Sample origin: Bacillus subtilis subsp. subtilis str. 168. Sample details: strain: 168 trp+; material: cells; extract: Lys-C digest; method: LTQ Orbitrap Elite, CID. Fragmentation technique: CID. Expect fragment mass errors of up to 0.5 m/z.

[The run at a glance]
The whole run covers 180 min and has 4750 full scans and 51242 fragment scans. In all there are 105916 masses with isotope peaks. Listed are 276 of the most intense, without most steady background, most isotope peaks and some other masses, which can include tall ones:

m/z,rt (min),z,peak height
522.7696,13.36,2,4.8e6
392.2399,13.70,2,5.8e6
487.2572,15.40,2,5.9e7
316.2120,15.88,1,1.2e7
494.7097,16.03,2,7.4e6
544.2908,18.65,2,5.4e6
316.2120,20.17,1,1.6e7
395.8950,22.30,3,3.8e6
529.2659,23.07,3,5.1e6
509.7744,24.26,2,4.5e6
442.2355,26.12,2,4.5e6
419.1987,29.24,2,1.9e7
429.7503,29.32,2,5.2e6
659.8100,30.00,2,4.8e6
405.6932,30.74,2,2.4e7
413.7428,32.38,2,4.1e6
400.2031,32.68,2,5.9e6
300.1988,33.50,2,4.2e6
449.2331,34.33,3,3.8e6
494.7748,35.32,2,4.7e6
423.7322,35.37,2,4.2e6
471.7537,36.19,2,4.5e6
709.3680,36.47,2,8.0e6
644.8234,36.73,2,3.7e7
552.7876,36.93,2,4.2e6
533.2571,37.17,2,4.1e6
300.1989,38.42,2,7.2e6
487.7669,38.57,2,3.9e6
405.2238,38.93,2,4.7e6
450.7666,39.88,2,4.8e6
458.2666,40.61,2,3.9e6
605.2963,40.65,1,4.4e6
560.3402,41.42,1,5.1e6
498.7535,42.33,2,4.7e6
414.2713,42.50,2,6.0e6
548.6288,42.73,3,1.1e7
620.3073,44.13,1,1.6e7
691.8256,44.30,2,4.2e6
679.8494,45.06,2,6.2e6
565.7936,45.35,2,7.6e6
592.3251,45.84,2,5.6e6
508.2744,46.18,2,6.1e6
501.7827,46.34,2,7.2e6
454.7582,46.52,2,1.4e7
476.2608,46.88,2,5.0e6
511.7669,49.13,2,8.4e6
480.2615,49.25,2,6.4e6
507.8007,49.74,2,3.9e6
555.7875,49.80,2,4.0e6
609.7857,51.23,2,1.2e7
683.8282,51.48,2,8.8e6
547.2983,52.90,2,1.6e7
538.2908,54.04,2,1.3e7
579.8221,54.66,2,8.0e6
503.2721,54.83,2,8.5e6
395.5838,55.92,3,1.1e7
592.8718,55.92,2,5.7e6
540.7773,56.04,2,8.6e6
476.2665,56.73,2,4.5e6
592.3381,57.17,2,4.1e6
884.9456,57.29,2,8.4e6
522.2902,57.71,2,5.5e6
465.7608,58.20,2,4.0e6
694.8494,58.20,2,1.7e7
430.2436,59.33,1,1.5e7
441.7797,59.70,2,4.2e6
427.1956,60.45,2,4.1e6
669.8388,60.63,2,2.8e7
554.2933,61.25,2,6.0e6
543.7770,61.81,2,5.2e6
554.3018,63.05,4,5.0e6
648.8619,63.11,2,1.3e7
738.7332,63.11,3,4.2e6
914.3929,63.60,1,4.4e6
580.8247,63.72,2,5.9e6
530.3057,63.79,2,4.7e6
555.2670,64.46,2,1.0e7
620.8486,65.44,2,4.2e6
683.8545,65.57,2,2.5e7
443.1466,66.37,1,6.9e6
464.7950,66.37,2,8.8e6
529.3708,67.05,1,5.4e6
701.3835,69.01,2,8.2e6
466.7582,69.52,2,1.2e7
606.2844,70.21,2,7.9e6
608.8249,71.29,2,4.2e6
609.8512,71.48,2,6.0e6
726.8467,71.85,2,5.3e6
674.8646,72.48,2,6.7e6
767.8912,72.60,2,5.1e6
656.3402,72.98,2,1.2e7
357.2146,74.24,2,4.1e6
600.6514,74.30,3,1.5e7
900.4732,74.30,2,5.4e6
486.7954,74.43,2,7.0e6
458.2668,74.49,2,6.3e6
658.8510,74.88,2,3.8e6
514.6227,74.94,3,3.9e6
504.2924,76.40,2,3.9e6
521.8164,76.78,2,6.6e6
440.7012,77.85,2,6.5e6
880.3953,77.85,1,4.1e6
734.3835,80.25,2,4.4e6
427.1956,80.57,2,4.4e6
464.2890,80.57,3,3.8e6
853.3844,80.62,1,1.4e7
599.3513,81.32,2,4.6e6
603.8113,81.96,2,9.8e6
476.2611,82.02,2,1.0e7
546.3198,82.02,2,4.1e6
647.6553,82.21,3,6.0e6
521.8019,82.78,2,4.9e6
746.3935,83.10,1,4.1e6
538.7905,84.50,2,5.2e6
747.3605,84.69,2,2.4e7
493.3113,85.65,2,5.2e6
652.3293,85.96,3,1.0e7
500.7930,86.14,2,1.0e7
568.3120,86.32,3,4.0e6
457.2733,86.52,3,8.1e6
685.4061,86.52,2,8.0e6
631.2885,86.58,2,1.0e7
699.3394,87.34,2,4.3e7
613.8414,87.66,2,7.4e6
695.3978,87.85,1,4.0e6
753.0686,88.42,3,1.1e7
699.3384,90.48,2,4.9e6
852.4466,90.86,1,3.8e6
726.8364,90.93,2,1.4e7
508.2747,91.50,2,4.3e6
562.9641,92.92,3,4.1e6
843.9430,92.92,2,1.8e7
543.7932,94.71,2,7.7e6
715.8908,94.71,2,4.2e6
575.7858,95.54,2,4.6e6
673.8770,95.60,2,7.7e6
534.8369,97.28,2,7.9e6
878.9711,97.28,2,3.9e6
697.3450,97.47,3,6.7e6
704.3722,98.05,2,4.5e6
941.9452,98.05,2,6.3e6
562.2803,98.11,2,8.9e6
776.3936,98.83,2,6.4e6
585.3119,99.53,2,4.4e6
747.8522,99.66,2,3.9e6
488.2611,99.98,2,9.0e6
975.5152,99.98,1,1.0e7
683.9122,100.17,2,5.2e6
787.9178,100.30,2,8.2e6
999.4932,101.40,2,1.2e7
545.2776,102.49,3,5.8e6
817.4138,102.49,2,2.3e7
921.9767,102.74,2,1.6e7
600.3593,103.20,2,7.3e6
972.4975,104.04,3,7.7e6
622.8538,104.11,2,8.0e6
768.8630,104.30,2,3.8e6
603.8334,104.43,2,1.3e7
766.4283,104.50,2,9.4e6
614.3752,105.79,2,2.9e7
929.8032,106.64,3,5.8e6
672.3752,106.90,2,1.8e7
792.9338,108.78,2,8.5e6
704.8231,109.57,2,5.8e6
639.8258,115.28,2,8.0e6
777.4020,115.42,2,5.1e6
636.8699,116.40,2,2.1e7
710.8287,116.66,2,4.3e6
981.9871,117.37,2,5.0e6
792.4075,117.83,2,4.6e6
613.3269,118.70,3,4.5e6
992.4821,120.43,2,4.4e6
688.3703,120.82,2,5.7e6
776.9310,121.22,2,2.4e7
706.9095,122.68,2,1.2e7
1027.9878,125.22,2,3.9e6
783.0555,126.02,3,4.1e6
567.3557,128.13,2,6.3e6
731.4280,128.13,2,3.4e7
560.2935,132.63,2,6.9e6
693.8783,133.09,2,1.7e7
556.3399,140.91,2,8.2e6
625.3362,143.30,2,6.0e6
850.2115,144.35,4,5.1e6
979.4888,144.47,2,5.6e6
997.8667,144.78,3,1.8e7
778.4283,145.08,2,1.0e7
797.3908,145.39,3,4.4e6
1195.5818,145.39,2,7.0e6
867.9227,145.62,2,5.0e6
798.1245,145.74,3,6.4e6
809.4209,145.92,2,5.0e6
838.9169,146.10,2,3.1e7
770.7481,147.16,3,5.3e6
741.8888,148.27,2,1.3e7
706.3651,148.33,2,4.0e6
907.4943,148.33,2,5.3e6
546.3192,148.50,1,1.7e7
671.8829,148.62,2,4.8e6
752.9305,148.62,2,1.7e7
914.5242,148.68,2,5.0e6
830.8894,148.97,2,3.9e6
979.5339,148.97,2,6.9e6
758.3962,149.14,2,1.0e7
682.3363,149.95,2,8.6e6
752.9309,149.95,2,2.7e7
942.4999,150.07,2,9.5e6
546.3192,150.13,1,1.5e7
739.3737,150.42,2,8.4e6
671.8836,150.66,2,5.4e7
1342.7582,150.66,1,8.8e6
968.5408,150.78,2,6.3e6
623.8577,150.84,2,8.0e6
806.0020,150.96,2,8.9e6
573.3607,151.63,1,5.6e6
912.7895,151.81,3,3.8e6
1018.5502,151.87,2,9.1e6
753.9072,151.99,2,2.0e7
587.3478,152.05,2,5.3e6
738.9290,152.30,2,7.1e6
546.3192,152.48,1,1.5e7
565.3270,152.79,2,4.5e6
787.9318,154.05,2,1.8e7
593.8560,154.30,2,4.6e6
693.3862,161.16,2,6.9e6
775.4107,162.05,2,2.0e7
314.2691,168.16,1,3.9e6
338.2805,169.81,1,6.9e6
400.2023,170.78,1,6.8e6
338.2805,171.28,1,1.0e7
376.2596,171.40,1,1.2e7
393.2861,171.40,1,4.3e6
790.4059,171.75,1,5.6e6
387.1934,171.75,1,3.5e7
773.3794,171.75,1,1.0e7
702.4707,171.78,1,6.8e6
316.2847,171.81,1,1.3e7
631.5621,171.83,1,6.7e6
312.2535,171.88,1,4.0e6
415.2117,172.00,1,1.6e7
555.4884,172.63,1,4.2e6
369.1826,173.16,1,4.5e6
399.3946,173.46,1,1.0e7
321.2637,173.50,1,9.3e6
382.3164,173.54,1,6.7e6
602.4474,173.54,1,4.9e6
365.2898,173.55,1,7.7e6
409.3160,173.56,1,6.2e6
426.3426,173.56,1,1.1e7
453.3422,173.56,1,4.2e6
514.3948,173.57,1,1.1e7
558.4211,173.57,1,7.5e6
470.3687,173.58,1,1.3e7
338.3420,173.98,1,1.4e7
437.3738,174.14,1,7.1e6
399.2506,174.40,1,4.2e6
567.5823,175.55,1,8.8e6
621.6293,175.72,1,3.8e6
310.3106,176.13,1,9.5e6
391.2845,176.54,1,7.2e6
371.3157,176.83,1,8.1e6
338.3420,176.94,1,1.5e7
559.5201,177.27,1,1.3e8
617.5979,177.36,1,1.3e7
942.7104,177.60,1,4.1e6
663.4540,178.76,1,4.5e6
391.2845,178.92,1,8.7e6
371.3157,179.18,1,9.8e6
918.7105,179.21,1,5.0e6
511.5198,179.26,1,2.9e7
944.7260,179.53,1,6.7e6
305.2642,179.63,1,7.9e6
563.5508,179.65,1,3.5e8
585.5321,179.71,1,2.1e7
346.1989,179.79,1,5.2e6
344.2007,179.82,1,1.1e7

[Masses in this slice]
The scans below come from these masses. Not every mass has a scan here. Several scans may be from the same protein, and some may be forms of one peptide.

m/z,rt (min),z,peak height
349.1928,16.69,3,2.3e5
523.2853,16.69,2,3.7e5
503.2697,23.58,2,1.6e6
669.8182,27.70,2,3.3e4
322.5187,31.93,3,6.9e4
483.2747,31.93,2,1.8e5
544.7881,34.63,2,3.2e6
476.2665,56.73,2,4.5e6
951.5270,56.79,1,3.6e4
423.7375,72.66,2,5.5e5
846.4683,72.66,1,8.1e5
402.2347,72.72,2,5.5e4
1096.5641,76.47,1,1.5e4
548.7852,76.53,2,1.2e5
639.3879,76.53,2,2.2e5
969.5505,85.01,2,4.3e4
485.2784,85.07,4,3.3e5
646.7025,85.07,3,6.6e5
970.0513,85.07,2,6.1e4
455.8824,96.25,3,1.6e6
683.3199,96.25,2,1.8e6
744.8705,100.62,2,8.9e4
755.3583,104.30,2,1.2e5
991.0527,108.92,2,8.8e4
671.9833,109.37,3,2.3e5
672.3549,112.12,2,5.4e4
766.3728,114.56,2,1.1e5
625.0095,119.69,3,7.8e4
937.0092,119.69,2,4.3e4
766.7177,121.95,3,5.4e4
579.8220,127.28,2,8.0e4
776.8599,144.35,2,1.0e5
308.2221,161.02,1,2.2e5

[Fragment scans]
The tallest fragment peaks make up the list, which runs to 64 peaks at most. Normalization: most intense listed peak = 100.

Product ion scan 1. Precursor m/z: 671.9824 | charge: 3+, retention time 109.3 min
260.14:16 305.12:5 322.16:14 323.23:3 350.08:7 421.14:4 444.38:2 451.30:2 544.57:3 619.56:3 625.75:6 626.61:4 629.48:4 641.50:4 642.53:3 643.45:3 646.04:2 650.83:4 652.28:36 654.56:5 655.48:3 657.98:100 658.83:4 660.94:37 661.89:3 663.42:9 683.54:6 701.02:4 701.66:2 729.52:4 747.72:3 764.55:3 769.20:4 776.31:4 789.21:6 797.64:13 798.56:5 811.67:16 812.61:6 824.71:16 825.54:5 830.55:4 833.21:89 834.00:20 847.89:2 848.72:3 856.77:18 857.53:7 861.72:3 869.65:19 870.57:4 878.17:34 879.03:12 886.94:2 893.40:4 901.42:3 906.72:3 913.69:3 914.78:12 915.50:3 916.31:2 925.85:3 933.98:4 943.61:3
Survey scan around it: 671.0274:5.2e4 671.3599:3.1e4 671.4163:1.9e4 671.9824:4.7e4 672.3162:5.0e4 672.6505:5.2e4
Candidates:
1. WYAGK[+43.0058]DYADFLHEDLK, probability 85%
2. anything else, probability 15%
Identified fragments: 833.21 y14++ | 878.17 b14++ | 260.14 y2 | 322.16 a2 | 797.64 y13++ | 914.78 y15++ | 350.08 b2 | 421.14 b3 | 901.42 y7

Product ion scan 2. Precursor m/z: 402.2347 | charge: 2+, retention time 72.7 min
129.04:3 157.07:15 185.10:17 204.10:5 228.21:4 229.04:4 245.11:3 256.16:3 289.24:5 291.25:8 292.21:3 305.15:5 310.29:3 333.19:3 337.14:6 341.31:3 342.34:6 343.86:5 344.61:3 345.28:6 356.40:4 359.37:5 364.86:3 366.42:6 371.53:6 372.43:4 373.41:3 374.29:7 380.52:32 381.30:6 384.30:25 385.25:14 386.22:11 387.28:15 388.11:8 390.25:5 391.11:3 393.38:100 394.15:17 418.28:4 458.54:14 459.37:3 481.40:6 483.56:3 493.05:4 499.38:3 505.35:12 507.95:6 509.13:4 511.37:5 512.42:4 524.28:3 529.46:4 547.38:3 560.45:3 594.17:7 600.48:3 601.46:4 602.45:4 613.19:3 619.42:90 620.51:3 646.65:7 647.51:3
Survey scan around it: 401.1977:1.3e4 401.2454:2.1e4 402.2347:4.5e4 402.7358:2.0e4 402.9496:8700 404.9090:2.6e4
Candidates:
1. ALNSLTGK, probability 99%
Identified fragments: 393.38 precursor-H2O++ | 619.42 y6 | 185.10 b2 | 157.07 a2 | 505.35 y5 | 481.40 b5-H2O | 204.10 y2 | 305.15 y3 | 418.28 y4 | 620.51 y6 isotope | 499.38 b5 | 600.48 b6

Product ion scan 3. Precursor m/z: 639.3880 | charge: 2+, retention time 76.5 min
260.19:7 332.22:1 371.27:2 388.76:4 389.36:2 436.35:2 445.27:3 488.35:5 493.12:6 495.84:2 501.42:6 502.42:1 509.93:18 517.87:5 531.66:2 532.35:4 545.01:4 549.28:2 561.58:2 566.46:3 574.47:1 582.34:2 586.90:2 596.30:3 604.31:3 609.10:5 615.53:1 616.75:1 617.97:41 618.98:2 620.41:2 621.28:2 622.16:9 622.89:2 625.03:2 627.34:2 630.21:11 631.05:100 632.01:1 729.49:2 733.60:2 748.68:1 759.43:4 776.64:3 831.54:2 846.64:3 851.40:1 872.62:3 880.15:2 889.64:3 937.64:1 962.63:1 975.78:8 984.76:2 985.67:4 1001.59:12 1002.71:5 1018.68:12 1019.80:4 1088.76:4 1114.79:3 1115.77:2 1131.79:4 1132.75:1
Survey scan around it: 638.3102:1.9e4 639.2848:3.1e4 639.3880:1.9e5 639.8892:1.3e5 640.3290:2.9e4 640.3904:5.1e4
Candidates:
1. [+43.0058]-RVHINILEIK, probability 80%
2. anything else, probability 20%
Identified fragments: 509.93 b8++ | 1001.59 b8-NH3 | 1018.68 b8 | 630.21 precursor-H2O++ | 260.19 y2 | 1002.71 b8-NH3 isotope | 532.35 b4-NH3 | 1131.79 b9 | 759.43 b6-NH3 | 1019.80 b8 isotope | 1114.79 b9-NH3 | 872.62 b7-NH3 | 889.64 b7 | 776.64 b6 | 436.35 b3 | 389.36 y3 | 729.49 y6 | 371.27 y3-H2O | 1115.77 b9-NH3 isotope | 1132.75 b9 isotope

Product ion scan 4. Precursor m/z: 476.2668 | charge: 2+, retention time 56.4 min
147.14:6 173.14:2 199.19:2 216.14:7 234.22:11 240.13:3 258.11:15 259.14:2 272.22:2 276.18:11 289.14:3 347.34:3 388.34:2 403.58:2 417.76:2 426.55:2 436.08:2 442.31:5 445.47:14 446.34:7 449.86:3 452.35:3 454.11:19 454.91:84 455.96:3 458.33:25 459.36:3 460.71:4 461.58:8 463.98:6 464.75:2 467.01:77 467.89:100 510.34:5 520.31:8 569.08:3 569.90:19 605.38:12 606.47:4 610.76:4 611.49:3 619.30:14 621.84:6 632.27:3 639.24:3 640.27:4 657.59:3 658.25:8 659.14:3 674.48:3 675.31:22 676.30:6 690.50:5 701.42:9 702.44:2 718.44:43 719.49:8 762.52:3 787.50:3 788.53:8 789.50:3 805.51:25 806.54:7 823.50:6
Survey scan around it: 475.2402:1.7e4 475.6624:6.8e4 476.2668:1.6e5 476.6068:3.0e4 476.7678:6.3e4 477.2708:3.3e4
Candidates:
1. [+43.0058]-IREYISK, probability 85%
2. anything else, probability 15%
Identified fragments: 467.01 precursor-H2O++ | 718.44 b5 | 805.51 b6 | 605.38 b4 | 234.22 y2 | 701.42 b5-NH3 | 788.53 b6-NH3 | 719.49 b5 isotope | 806.54 b6 isotope | 147.14 y1 | 510.34 y4 | 442.31 b3 | 606.47 b4 isotope | 787.50 b6-H2O | 347.34 y3 | 789.50 b6-NH3 isotope | 702.44 b5-NH3 isotope

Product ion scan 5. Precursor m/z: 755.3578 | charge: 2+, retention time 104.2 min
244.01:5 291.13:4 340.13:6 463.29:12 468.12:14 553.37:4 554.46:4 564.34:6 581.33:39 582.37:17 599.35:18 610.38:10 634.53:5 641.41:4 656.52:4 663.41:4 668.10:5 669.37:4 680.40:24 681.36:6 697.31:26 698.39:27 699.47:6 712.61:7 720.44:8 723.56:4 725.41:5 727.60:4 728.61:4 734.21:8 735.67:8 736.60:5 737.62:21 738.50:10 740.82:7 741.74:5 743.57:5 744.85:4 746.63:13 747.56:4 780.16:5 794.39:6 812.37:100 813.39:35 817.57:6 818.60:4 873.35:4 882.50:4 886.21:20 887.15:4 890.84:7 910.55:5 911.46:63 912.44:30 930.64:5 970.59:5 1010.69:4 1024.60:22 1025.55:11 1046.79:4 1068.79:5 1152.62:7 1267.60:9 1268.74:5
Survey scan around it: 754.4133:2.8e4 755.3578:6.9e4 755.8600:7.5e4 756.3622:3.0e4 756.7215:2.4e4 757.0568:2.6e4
Candidates:
1. ELDQLVDSFGDSGK, probability 99%
Identified fragments: 812.37 y8 | 911.46 y9 | 581.33 b5-H2O | 912.44 y9 isotope | 698.39 b6 | 697.31 y7 | 680.40 b6-H2O | 1024.60 y10 | 599.35 b5 | 468.12 b4-H2O | 746.63 precursor-H2O++ | 463.29 y5 | 1025.55 y10 isotope | 610.38 y6 | 1267.60 y12 | 1152.62 y11 | 794.39 y8-H2O | 699.47 b6 isotope | 1268.74 y12 isotope | 291.13 y3 | 882.50 b8-H2O

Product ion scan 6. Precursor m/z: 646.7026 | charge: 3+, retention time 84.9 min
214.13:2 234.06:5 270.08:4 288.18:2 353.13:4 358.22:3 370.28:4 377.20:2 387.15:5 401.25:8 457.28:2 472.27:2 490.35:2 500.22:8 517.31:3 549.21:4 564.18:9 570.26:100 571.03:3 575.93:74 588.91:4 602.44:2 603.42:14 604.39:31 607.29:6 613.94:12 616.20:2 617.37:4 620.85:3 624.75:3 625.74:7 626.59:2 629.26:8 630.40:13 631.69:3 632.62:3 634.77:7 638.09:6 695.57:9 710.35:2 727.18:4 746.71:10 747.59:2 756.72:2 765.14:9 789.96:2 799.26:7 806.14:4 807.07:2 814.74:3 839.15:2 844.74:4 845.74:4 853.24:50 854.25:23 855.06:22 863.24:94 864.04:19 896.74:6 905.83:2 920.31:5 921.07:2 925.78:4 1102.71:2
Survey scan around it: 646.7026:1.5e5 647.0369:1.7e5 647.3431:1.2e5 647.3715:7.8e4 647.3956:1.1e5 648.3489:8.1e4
Candidates:
1. VNPVGLRIGVIRDWESK, probability 99%
Identified fragments: 863.24 y15++ | 575.93 y15+++ | 853.24 b15++ | 613.94 y16+++ | 695.57 b13++ | 765.14 y13++ | 629.26 b12-H2O++ or b12-NH3++ | 896.74 b16++ | 638.09 b12++ | 234.06 y2 | 920.31 y16++ | 549.21 y4 | 814.74 y14++ | 214.13 b2

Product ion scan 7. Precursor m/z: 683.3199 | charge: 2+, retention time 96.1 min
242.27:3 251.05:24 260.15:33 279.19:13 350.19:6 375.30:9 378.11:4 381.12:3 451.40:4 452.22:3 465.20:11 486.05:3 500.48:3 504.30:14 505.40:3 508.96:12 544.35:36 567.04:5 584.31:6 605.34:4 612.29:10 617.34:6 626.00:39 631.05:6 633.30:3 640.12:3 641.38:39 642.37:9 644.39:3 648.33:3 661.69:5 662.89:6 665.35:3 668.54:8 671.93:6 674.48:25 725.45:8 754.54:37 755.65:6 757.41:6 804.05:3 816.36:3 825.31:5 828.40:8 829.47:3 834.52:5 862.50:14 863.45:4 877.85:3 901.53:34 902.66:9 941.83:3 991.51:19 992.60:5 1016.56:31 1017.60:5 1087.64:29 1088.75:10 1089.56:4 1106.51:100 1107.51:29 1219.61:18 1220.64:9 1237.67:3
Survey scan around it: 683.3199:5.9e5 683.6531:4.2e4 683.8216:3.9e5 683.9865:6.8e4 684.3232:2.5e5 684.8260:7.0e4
Relative to scan 1, the neutral mass is about 648.30 Da lighter. Shared peaks include that scan's y2 and y7. Shifted by that mass, divided by the ion's charge: scan 1's y14++ to 508.96 (y8++ here).
Candidates:
1. DYADFLHEDLK, probability 99%
Identified fragments: 1106.51 b9 | 641.38 y5 | 626.00 y10++ | 754.54 y6 | 544.35 y9++ | 901.53 y7 | 260.15 y2 | 1016.56 y8 | 1087.64 y9 | 1107.51 b9 isotope | 674.48 precursor-H2O++ | 251.05 a2 | 991.51 b8 | 1219.61 b10 | 504.30 y4 | 862.50 b7 | 279.19 b2 | 508.96 y8++ | 465.20 b4 | 1088.75 y9 isotope | 612.29 b5 | 642.37 y5 isotope | 902.66 y7 isotope | 375.30 y3 | 1220.64 b10 isotope | 725.45 b6 | 584.31 a5 | 755.65 y6 isotope | 350.19 b3 | 992.60 b8 isotope | 834.52 a7 | 1017.60 y8 isotope | 451.40 y7++ | 863.45 b7 isotope | 242.27 y2-H2O | 505.40 y4 isotope

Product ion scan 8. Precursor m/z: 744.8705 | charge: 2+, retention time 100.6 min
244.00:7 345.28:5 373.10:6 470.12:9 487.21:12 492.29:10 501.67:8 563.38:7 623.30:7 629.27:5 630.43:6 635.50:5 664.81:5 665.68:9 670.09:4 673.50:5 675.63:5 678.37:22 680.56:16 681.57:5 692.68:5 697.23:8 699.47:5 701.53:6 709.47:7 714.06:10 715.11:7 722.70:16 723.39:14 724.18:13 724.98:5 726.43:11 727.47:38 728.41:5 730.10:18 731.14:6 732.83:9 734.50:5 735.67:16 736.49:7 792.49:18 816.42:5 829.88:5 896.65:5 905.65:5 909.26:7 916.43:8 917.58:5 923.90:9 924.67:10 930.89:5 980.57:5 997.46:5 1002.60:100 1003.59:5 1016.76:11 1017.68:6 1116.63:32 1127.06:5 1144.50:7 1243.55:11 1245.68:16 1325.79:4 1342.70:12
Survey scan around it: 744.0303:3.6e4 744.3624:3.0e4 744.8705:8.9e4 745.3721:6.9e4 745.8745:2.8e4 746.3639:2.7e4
Candidates:
1. DQENPLNDAFVVK, probability 99%
Identified fragments: 1002.60 y9 | 1116.63 y10 | 678.37 y6 | 792.49 y7 | 1245.68 y11 | 735.67 precursor-H2O++ | 487.21 b4 | 1342.70 b12 | 1243.55 b11 | 492.29 y4 | 470.12 b4-NH3 | 697.23 b6 | 244.00 b2 | 1144.50 b10 | 563.38 y5 | 373.10 b3 | 997.46 b9 | 1003.59 y9 isotope | 345.28 y3 | 905.65 y8

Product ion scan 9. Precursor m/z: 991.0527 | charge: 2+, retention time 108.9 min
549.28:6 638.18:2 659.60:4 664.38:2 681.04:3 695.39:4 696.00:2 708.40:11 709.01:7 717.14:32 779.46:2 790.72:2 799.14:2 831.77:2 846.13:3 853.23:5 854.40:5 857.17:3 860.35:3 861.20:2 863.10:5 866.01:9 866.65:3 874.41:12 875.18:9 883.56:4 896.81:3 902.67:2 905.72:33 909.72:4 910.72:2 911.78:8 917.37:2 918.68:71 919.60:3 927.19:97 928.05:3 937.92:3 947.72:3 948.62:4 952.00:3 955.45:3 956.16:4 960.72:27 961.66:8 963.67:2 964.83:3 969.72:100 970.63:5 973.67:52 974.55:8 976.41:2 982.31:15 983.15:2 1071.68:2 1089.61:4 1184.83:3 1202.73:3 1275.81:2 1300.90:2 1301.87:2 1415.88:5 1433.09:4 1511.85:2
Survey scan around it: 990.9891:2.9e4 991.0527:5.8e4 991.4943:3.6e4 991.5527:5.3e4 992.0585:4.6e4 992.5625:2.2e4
Candidates:
1. [+43.0058]-VNPVGLRIGVIRDWESK, probability 40%
2. anything else, probability 60%
Identified fragments: 717.14 b13++ | 982.31 precursor-H2O++ | 874.41 b8-H2O or b15++ | 708.40 b13-NH3++ or b13-H2O++ | 549.28 y4 | 863.10 y15++ | 1415.88 b13-NH3 | 1089.61 y9 | 1202.73 y10 | 664.38 y5 | 1511.85 y13-NH3 | 1071.68 y9-H2O | 779.46 b7

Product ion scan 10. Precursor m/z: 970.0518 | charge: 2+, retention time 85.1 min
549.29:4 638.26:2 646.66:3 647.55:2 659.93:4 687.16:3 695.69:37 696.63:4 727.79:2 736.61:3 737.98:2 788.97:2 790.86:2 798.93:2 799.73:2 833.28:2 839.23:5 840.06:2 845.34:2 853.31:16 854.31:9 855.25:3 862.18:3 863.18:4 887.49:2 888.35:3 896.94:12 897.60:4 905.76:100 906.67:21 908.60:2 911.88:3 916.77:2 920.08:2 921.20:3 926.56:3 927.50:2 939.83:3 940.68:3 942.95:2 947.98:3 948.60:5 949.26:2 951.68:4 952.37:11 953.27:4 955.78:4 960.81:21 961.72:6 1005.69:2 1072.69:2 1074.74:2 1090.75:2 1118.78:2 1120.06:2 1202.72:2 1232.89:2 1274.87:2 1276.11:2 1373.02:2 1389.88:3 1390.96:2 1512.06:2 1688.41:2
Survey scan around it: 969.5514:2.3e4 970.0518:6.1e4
Candidates:
1. VNPVGLRIGVIRDWESK at M+1, probability 99%
Identified fragments: 695.69 b13++ | 960.81 precursor-H2O++ | 853.31 b15++ | 896.94 b16++ | 549.29 y4 | 863.18 y15++ | 1389.88 b13 | 1202.72 y10 | 1090.75 a11 | 1274.87 b12 | 1118.78 b11 | 1005.69 b10 | 1390.96 b13 isotope

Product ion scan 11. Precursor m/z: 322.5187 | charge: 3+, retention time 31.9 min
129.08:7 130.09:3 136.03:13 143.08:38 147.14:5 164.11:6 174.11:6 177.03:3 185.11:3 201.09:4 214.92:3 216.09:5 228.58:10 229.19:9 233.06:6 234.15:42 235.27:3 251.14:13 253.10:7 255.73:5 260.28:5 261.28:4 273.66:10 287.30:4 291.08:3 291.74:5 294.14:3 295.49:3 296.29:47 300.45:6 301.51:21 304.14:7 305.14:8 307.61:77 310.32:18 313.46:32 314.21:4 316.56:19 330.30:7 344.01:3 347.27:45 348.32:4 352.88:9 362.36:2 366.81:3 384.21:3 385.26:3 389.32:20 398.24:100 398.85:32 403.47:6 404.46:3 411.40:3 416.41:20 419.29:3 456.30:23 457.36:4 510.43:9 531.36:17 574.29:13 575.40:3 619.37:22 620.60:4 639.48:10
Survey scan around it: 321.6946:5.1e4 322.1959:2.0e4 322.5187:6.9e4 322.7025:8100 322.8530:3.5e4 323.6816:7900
Compared with scan 4, the neutral mass is about 14.02 Da heavier. Recurring here: scan 4's y1, y2, y3 and y4. Shifted by that mass: that scan's b3 to 456.30, b4 to 619.37.
Candidates:
1. [+57.0215]-IREYISK, probability 85%
2. anything else, probability 15%
Identified fragments: 398.24 y6++ | 347.27 y3 | 234.15 y2 | 143.08 a1 | 456.30 b3 | 619.37 b4 | 389.32 y6-H2O++ | 316.56 precursor-H2O+++ | 310.32 b4++ or b2-NH3 | 136.03 imm(Y) | 228.58 b3++ | 639.48 y5 | 510.43 y4 | 255.73 y4++ | 147.14 y1 | 457.36 b3 isotope

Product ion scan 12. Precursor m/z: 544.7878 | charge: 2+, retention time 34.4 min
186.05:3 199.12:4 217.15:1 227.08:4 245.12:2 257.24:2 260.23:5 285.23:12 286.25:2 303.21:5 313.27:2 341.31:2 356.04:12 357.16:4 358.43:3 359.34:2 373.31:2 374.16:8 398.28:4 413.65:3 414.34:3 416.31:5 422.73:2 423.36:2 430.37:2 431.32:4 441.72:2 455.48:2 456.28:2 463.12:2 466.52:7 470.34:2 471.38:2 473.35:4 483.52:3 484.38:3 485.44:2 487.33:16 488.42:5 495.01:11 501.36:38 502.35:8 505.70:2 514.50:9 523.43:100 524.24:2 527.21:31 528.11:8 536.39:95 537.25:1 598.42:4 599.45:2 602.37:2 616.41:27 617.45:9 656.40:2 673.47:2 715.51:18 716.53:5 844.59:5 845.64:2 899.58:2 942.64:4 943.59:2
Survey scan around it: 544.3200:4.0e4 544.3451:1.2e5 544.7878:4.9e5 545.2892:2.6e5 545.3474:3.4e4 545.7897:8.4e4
Candidates:
1. [+43.0058]-GGSEVEALRK, probability 85%
2. anything else, probability 15%
Identified fragments: 616.41 y5 | 715.51 y6 | 487.33 y4 | 356.04 b4-H2O | 285.23 y2-H2O | 495.01 y9++ | 617.45 y5 isotope | 374.16 b4 | 716.53 y6 isotope | 488.42 y4 isotope | 844.59 y7 | 303.21 y2 | 416.31 y3 | 598.42 y5-H2O | 227.08 b3-H2O | 473.35 b5 | 398.28 y3-H2O | 942.64 b9 | 358.43 y6++ | 943.59 b9 isotope | 422.73 y7++ | 602.37 b6 | 470.34 y4-NH3 | 845.64 y7 isotope

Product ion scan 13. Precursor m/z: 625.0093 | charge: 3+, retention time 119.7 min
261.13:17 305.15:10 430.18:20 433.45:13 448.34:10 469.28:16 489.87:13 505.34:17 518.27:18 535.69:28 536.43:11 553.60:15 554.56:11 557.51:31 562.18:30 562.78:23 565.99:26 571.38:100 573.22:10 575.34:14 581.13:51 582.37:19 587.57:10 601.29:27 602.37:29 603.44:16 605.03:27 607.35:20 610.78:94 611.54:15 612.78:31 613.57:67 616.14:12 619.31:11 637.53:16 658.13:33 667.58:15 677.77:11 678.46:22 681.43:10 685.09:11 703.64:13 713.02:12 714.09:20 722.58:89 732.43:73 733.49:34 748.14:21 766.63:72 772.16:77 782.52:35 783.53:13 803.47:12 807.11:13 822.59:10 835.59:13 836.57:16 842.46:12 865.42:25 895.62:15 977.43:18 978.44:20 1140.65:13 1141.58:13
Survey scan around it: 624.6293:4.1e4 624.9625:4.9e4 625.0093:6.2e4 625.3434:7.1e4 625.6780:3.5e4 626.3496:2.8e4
Candidates:
1. GGSEVEALRK[+43.0058]ALNSLTGK, probability 90%
Identified fragments: 571.38 b11++ | 722.58 y13++ | 772.16 y14++ | 732.43 y7 | 733.49 y7 isotope | 658.13 y12++ | 557.51 b16+++ | 602.37 y6-NH3 or a7 | 535.69 b10++ | 601.29 y6-H2O | 565.99 y10++ | 430.18 b5 | 505.34 y5 | 836.57 y15++ | 835.59 b16++ | 1141.58 b11 | 803.47 y8 | 685.09 b13++ | 305.15 y3

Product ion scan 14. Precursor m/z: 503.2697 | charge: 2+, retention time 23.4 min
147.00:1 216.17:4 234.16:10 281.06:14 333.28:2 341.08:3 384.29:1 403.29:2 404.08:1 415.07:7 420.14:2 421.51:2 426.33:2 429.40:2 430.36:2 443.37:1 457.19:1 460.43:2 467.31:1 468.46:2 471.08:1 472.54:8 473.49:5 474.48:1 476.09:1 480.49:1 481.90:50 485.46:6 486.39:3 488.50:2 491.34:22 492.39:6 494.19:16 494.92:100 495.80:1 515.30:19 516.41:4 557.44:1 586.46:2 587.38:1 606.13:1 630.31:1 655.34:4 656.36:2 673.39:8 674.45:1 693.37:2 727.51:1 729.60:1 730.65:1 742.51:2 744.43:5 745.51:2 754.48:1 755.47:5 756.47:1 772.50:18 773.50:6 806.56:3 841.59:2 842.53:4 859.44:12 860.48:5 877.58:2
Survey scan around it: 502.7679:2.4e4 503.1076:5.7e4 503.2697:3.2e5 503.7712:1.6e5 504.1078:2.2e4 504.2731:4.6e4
Candidates:
1. [+43.0058]-RLSDASVSK, probability 90%
Identified fragments: 491.34 y5 | 515.30 b4 | 772.50 b7 | 494.19 precursor-H2O++ | 859.44 b8 | 234.16 y2 | 673.39 b6 | 492.39 y5 isotope | 773.50 b7 isotope | 744.43 a7 | 755.47 b7-NH3 | 860.48 b8 isotope | 216.17 y2-H2O | 655.34 b6-H2O | 516.41 b4 isotope | 842.53 b8-NH3 | 806.56 y8 | 586.46 b5 | 756.47 b7-NH3 isotope | 674.45 b6 isotope | 587.38 b5 isotope

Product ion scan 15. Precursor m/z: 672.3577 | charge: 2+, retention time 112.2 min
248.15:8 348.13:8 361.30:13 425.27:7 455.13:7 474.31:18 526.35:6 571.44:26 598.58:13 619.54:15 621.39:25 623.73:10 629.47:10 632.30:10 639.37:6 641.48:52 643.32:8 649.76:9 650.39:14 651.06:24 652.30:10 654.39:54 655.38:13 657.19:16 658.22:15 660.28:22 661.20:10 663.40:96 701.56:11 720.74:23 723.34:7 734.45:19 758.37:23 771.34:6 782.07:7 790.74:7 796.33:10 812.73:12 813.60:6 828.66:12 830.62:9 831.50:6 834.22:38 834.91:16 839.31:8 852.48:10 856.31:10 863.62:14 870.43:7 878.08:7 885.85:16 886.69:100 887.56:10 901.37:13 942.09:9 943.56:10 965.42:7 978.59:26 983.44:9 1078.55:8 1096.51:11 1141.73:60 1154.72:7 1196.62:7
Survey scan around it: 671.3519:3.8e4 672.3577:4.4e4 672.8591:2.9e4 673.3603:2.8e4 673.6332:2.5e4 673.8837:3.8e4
Candidates:
1. TTYDELFLITK, probability 99%
Identified fragments: 663.40 precursor-H2O++ | 1141.73 y9 | 571.44 y9++ | 978.59 y8 | 621.39 y5 | 734.45 y6 | 474.31 y4 | 863.62 y7 | 361.30 y3 | 1096.51 b9 | 852.48 b7-H2O | 983.44 b8 | 1078.55 b9-H2O | 348.13 b3-H2O | 248.15 y2 | 723.34 b6 | 965.42 b8-H2O | 870.43 b7

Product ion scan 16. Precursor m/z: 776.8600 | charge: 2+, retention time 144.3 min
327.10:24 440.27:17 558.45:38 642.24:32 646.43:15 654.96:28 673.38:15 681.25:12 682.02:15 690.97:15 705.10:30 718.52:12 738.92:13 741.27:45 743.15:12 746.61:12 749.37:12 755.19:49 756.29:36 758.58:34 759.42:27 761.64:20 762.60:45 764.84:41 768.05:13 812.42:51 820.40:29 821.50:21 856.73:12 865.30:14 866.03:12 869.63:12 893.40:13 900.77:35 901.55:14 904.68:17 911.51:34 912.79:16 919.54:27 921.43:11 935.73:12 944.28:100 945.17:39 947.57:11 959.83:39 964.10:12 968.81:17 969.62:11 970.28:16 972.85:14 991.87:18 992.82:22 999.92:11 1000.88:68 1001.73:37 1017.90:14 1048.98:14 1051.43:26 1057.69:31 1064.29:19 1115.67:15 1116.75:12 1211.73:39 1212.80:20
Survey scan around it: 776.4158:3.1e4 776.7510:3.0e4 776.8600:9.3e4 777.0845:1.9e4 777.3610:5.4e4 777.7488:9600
Candidates: unknown

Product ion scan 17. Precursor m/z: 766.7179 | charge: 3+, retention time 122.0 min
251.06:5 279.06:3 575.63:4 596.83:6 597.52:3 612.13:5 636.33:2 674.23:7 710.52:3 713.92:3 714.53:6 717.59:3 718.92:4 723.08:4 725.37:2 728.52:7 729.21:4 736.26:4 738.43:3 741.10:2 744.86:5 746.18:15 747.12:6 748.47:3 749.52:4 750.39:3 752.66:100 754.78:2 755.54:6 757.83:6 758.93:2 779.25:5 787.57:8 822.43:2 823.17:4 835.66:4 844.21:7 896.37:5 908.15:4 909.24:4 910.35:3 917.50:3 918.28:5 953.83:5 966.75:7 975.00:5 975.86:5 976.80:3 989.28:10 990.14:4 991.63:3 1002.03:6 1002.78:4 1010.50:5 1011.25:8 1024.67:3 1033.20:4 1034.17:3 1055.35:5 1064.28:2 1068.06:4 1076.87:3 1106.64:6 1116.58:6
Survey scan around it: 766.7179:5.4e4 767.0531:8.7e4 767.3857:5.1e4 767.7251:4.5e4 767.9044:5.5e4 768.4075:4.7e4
Relative to scan 7, the neutral mass is about 932.51 Da heavier. The peaks in common include scan 7's b2 and b6. Shifted by that mass, divided by the ion's charge: that scan's y7++ to 917.50 (y14++ here).
Candidates:
1. DYADFLHEDLK[+43.0058]IREYISK, probability 75%
2. DYADFLHEDLKIREYISK[+43.0058], probability 5%
3. anything else, probability 20%
Identified fragments under the best match: 752.66 b12++ | 787.57 y12++ | 251.06 a2 | 718.92 y11++ | 917.50 y14++ | 279.06 b2 | 725.37 b6

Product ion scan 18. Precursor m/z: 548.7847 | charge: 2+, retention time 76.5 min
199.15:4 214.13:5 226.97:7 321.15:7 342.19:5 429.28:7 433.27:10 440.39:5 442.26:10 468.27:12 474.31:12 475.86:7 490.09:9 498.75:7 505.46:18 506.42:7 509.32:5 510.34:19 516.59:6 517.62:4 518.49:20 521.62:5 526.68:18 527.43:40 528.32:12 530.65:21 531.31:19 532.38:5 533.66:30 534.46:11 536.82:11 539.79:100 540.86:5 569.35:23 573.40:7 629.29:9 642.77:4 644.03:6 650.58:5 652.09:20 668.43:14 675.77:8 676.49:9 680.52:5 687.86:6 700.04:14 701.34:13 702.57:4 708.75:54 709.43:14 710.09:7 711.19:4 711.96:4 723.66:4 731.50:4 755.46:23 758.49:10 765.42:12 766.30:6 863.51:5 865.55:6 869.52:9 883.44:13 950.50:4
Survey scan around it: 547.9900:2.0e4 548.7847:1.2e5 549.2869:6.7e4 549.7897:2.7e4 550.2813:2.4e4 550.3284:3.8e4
Candidates:
1. [+43.0058]-GIQSVTFSSK, probability 85%
2. anything else, probability 15%
Identified fragments: 539.79 precursor-H2O++ | 755.46 y7 | 569.35 y5 | 510.34 b5-H2O | 668.43 y6 | 883.44 y8 | 468.27 y4 | 758.49 b7-H2O | 442.26 y8++ | 629.29 b6 | 321.15 y3 | 429.28 b4 | 865.55 y8-H2O | 214.13 b2 | 342.19 b3 | 863.51 b8 | 950.50 b9

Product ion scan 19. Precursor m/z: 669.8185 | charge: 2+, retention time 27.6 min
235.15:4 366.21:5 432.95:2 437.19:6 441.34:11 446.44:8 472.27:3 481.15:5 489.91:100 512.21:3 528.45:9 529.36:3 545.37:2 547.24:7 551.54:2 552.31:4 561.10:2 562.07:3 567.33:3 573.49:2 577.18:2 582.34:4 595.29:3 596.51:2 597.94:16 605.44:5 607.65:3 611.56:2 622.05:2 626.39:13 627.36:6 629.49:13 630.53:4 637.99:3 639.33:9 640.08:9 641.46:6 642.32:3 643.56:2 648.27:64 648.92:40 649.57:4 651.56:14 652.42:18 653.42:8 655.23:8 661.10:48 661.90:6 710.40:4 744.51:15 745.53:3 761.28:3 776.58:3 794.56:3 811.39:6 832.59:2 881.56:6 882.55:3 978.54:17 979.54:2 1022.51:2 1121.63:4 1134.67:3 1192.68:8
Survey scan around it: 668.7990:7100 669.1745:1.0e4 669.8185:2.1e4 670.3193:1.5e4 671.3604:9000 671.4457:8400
Candidates:
1. [+43.0058]-TTDPHDTPNVAK, probability 85%
2. anything else, probability 15%
Identified fragments: 489.91 y9++ | 661.10 precursor-H2O++ | 978.54 y9 | 597.94 y11++ | 744.51 y7 | 629.49 y6 | 441.34 y8++ | 528.45 y5 | 1192.68 b11 | 811.39 b7 | 881.56 y8 | 710.40 b6 | 630.53 y6 isotope | 1121.63 b10 | 529.36 y5 isotope | 745.53 y7 isotope | 882.55 y8 isotope | 567.33 a5 | 595.29 b5 | 979.54 y9 isotope | 1022.51 b9

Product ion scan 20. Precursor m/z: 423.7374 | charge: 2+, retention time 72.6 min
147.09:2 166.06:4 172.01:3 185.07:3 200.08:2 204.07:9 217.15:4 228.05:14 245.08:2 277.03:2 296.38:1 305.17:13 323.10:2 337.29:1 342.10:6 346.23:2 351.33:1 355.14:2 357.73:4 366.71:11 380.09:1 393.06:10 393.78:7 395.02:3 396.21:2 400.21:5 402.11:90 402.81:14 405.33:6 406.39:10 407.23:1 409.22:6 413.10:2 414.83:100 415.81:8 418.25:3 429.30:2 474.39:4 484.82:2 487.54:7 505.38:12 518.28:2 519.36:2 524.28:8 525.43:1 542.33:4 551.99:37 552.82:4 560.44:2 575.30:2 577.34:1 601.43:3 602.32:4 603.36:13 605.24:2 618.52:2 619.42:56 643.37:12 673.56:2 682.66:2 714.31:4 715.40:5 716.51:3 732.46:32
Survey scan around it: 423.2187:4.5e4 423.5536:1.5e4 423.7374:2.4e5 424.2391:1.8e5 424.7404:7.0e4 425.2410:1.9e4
Against scan 2, the neutral mass is about 43.01 Da heavier. Shared peaks include that scan's y2, y3, y4, y5 and y6. Shifted by that mass: that scan's b2 to 228.05, b5 to 542.33, b6 to 643.37.
Candidates:
1. [+43.0058]-ALNSLTGK, probability 85%
2. anything else, probability 15%
Identified fragments: 414.83 precursor-H2O++ | 619.42 y6 | 732.46 y7 | 228.05 b2 | 305.17 y3 | 643.37 b6 | 505.38 y5 | 366.71 y7++ | 204.07 y2 | 524.28 b5-H2O | 342.10 b3 | 400.21 y4-H2O | 715.40 y7-NH3 | 542.33 b5 | 602.32 y6-NH3 | 601.43 y6-H2O | 418.25 y4 | 147.09 y1 | 429.30 b4

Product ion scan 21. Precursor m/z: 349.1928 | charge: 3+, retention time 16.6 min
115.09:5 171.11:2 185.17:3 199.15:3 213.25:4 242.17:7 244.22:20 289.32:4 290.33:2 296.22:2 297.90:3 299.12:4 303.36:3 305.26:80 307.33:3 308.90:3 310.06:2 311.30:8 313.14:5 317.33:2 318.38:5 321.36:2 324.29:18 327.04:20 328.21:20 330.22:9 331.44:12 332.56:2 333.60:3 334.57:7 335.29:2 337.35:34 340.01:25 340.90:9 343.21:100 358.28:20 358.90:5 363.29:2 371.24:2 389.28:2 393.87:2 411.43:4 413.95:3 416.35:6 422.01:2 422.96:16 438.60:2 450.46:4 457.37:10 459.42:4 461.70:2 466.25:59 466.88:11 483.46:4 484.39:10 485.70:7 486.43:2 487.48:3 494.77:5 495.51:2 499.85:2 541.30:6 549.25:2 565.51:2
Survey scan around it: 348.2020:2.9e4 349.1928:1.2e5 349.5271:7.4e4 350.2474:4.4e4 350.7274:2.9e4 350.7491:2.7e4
Compared with scan 12, the neutral mass is about 43.00 Da lighter. The peaks in common include that scan's y3, y4, y6++ and y7++.
Candidates:
1. GGSEVEALRK, probability 99%
Identified fragments: 343.21 precursor-H2O+++ | 466.25 y8++ | 244.22 y4++ | 358.28 y6++ | 422.96 y7++ | 457.37 y8-H2O++ | 311.30 y8+++ | 416.35 y3 | 115.09 b2 | 487.48 y4

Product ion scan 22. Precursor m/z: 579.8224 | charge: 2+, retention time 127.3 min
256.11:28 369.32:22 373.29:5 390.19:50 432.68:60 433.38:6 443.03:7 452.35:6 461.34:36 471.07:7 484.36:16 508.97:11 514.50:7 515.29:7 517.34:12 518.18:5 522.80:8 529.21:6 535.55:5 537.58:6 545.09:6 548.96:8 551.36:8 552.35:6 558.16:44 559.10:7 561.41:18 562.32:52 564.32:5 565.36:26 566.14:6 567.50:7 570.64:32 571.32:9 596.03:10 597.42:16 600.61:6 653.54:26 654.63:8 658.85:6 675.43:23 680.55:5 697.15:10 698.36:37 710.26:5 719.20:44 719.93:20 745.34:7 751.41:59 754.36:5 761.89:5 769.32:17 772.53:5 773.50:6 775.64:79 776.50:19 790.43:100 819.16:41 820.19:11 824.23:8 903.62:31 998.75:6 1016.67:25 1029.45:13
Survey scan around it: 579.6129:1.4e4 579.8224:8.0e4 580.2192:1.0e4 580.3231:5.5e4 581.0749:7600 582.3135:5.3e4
Candidates:
1. [+43.0058]-VLIDLTADQK, probability 85%
2. anything else, probability 15%
Identified fragments: 790.43 y7 | 562.32 y5 | 390.19 y3 | 698.36 b6 | 461.34 y4 | 570.64 precursor-H2O++ | 903.62 y8 | 256.11 b2 | 1016.67 y9 | 675.43 y6 | 369.32 b3 | 484.36 b4 | 597.42 b5 | 508.97 y9++ | 773.50 y7-NH3 | 998.75 y9-H2O | 452.35 y8++ | 680.55 b6-H2O | 373.29 y3-NH3 | 772.53 y7-H2O

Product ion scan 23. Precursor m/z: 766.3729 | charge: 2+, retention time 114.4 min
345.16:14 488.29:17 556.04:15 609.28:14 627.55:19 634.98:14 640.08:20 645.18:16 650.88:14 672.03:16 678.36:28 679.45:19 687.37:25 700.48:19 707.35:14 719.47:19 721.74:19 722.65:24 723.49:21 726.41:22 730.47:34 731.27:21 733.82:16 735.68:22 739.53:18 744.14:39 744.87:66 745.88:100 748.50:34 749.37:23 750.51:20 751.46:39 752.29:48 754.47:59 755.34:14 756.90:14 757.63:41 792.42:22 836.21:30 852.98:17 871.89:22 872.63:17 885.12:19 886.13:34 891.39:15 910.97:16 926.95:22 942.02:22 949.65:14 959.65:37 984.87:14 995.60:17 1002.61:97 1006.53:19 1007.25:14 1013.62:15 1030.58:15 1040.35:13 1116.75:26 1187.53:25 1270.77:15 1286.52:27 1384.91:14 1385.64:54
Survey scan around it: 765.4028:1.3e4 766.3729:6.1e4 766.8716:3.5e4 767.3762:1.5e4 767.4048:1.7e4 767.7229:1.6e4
Relative to scan 8, the neutral mass is about 43.00 Da heavier. Shared peaks include scan 8's y3, y6, y7, y9 and y10. Moved by the same mass: scan 8's b9 to 1040.35, b10 to 1187.53, b11 to 1286.52, b12 to 1385.64.
Candidates:
1. [+43.0058]-DQENPLNDAFVVK, probability 85%
2. anything else, probability 15%
Identified fragments: 1002.61 y9 | 1385.64 b12 | 757.63 precursor-H2O++ | 678.36 y6 | 1286.52 b11 | 1116.75 y10 | 1187.53 b10 | 687.37 y12++ | 792.42 y7 | 609.28 b5-H2O | 345.16 y3 | 1040.35 b9

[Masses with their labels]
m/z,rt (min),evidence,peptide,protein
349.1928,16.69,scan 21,GGSEVEALRK,rpsC
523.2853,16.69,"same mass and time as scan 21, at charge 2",GGSEVEALRK,rpsC
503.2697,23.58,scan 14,[+43.0058]-RLSDASVSK,rpsC
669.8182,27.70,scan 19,[+43.0058]-TTDPHDTPNVAK,ftsX
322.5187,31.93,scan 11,[+57.0215]-IREYISK,rpsC
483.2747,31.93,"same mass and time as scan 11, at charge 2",[+57.0215]-IREYISK,rpsC
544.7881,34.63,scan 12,[+43.0058]-GGSEVEALRK,rpsC
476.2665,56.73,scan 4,[+43.0058]-IREYISK,rpsC
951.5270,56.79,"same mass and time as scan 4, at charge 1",[+43.0058]-IREYISK,rpsC
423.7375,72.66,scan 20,[+43.0058]-ALNSLTGK,rpsC
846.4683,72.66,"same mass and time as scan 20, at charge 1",[+43.0058]-ALNSLTGK,rpsC
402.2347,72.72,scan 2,ALNSLTGK,rpsC
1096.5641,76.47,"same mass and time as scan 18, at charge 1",[+43.0058]-GIQSVTFSSK,ftsX
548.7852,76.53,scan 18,[+43.0058]-GIQSVTFSSK,ftsX
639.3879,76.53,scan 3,[+43.0058]-RVHINILEIK (uncertain),"rpsC, if the peptide is right"
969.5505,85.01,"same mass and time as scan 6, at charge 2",VNPVGLRIGVIRDWESK,rpsC
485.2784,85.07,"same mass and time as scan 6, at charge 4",VNPVGLRIGVIRDWESK,rpsC
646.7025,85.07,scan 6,VNPVGLRIGVIRDWESK,rpsC
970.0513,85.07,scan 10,VNPVGLRIGVIRDWESK at M+1,rpsC
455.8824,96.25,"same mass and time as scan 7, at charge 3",DYADFLHEDLK,rpsC
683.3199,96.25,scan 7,DYADFLHEDLK,rpsC
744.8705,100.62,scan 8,DQENPLNDAFVVK,ftsX
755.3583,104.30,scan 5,ELDQLVDSFGDSGK,ftsX
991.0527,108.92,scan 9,[+43.0058]-VNPVGLRIGVIRDWESK (only a guess),"rpsC, if the peptide is right"
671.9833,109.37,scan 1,WYAGK[+43.0058]DYADFLHEDLK,rpsC
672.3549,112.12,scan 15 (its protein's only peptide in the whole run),TTYDELFLITK,yceG (rests on one peptide)
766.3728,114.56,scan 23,[+43.0058]-DQENPLNDAFVVK,ftsX
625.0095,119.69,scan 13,GGSEVEALRK[+43.0058]ALNSLTGK,rpsC
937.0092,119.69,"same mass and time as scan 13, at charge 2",GGSEVEALRK[+43.0058]ALNSLTGK,rpsC
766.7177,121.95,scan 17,DYADFLHEDLK[+43.0058]IREYISK (site uncertain),rpsC
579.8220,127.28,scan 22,[+43.0058]-VLIDLTADQK,ftsX
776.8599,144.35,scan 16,unassigned,-
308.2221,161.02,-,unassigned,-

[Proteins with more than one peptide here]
- Scans 1, 2, 4, 6, 7, 10, 11, 12, 13, 14, 17, 20 and 21: 9 peptides of Small ribosomal subunit protein uS3 (rpsC, P21465). These scans cover residues 5-53 and 79-96 of its 218 residues. Scans 3 and 9 may belong here too.
- Scans 5, 8, 18, 19, 22 and 23: 5 peptides of Cell division protein FtsX (ftsX, O34876). These scans cover residues 62-71, 85-94, 97-110 and 116-140 of its 296 residues.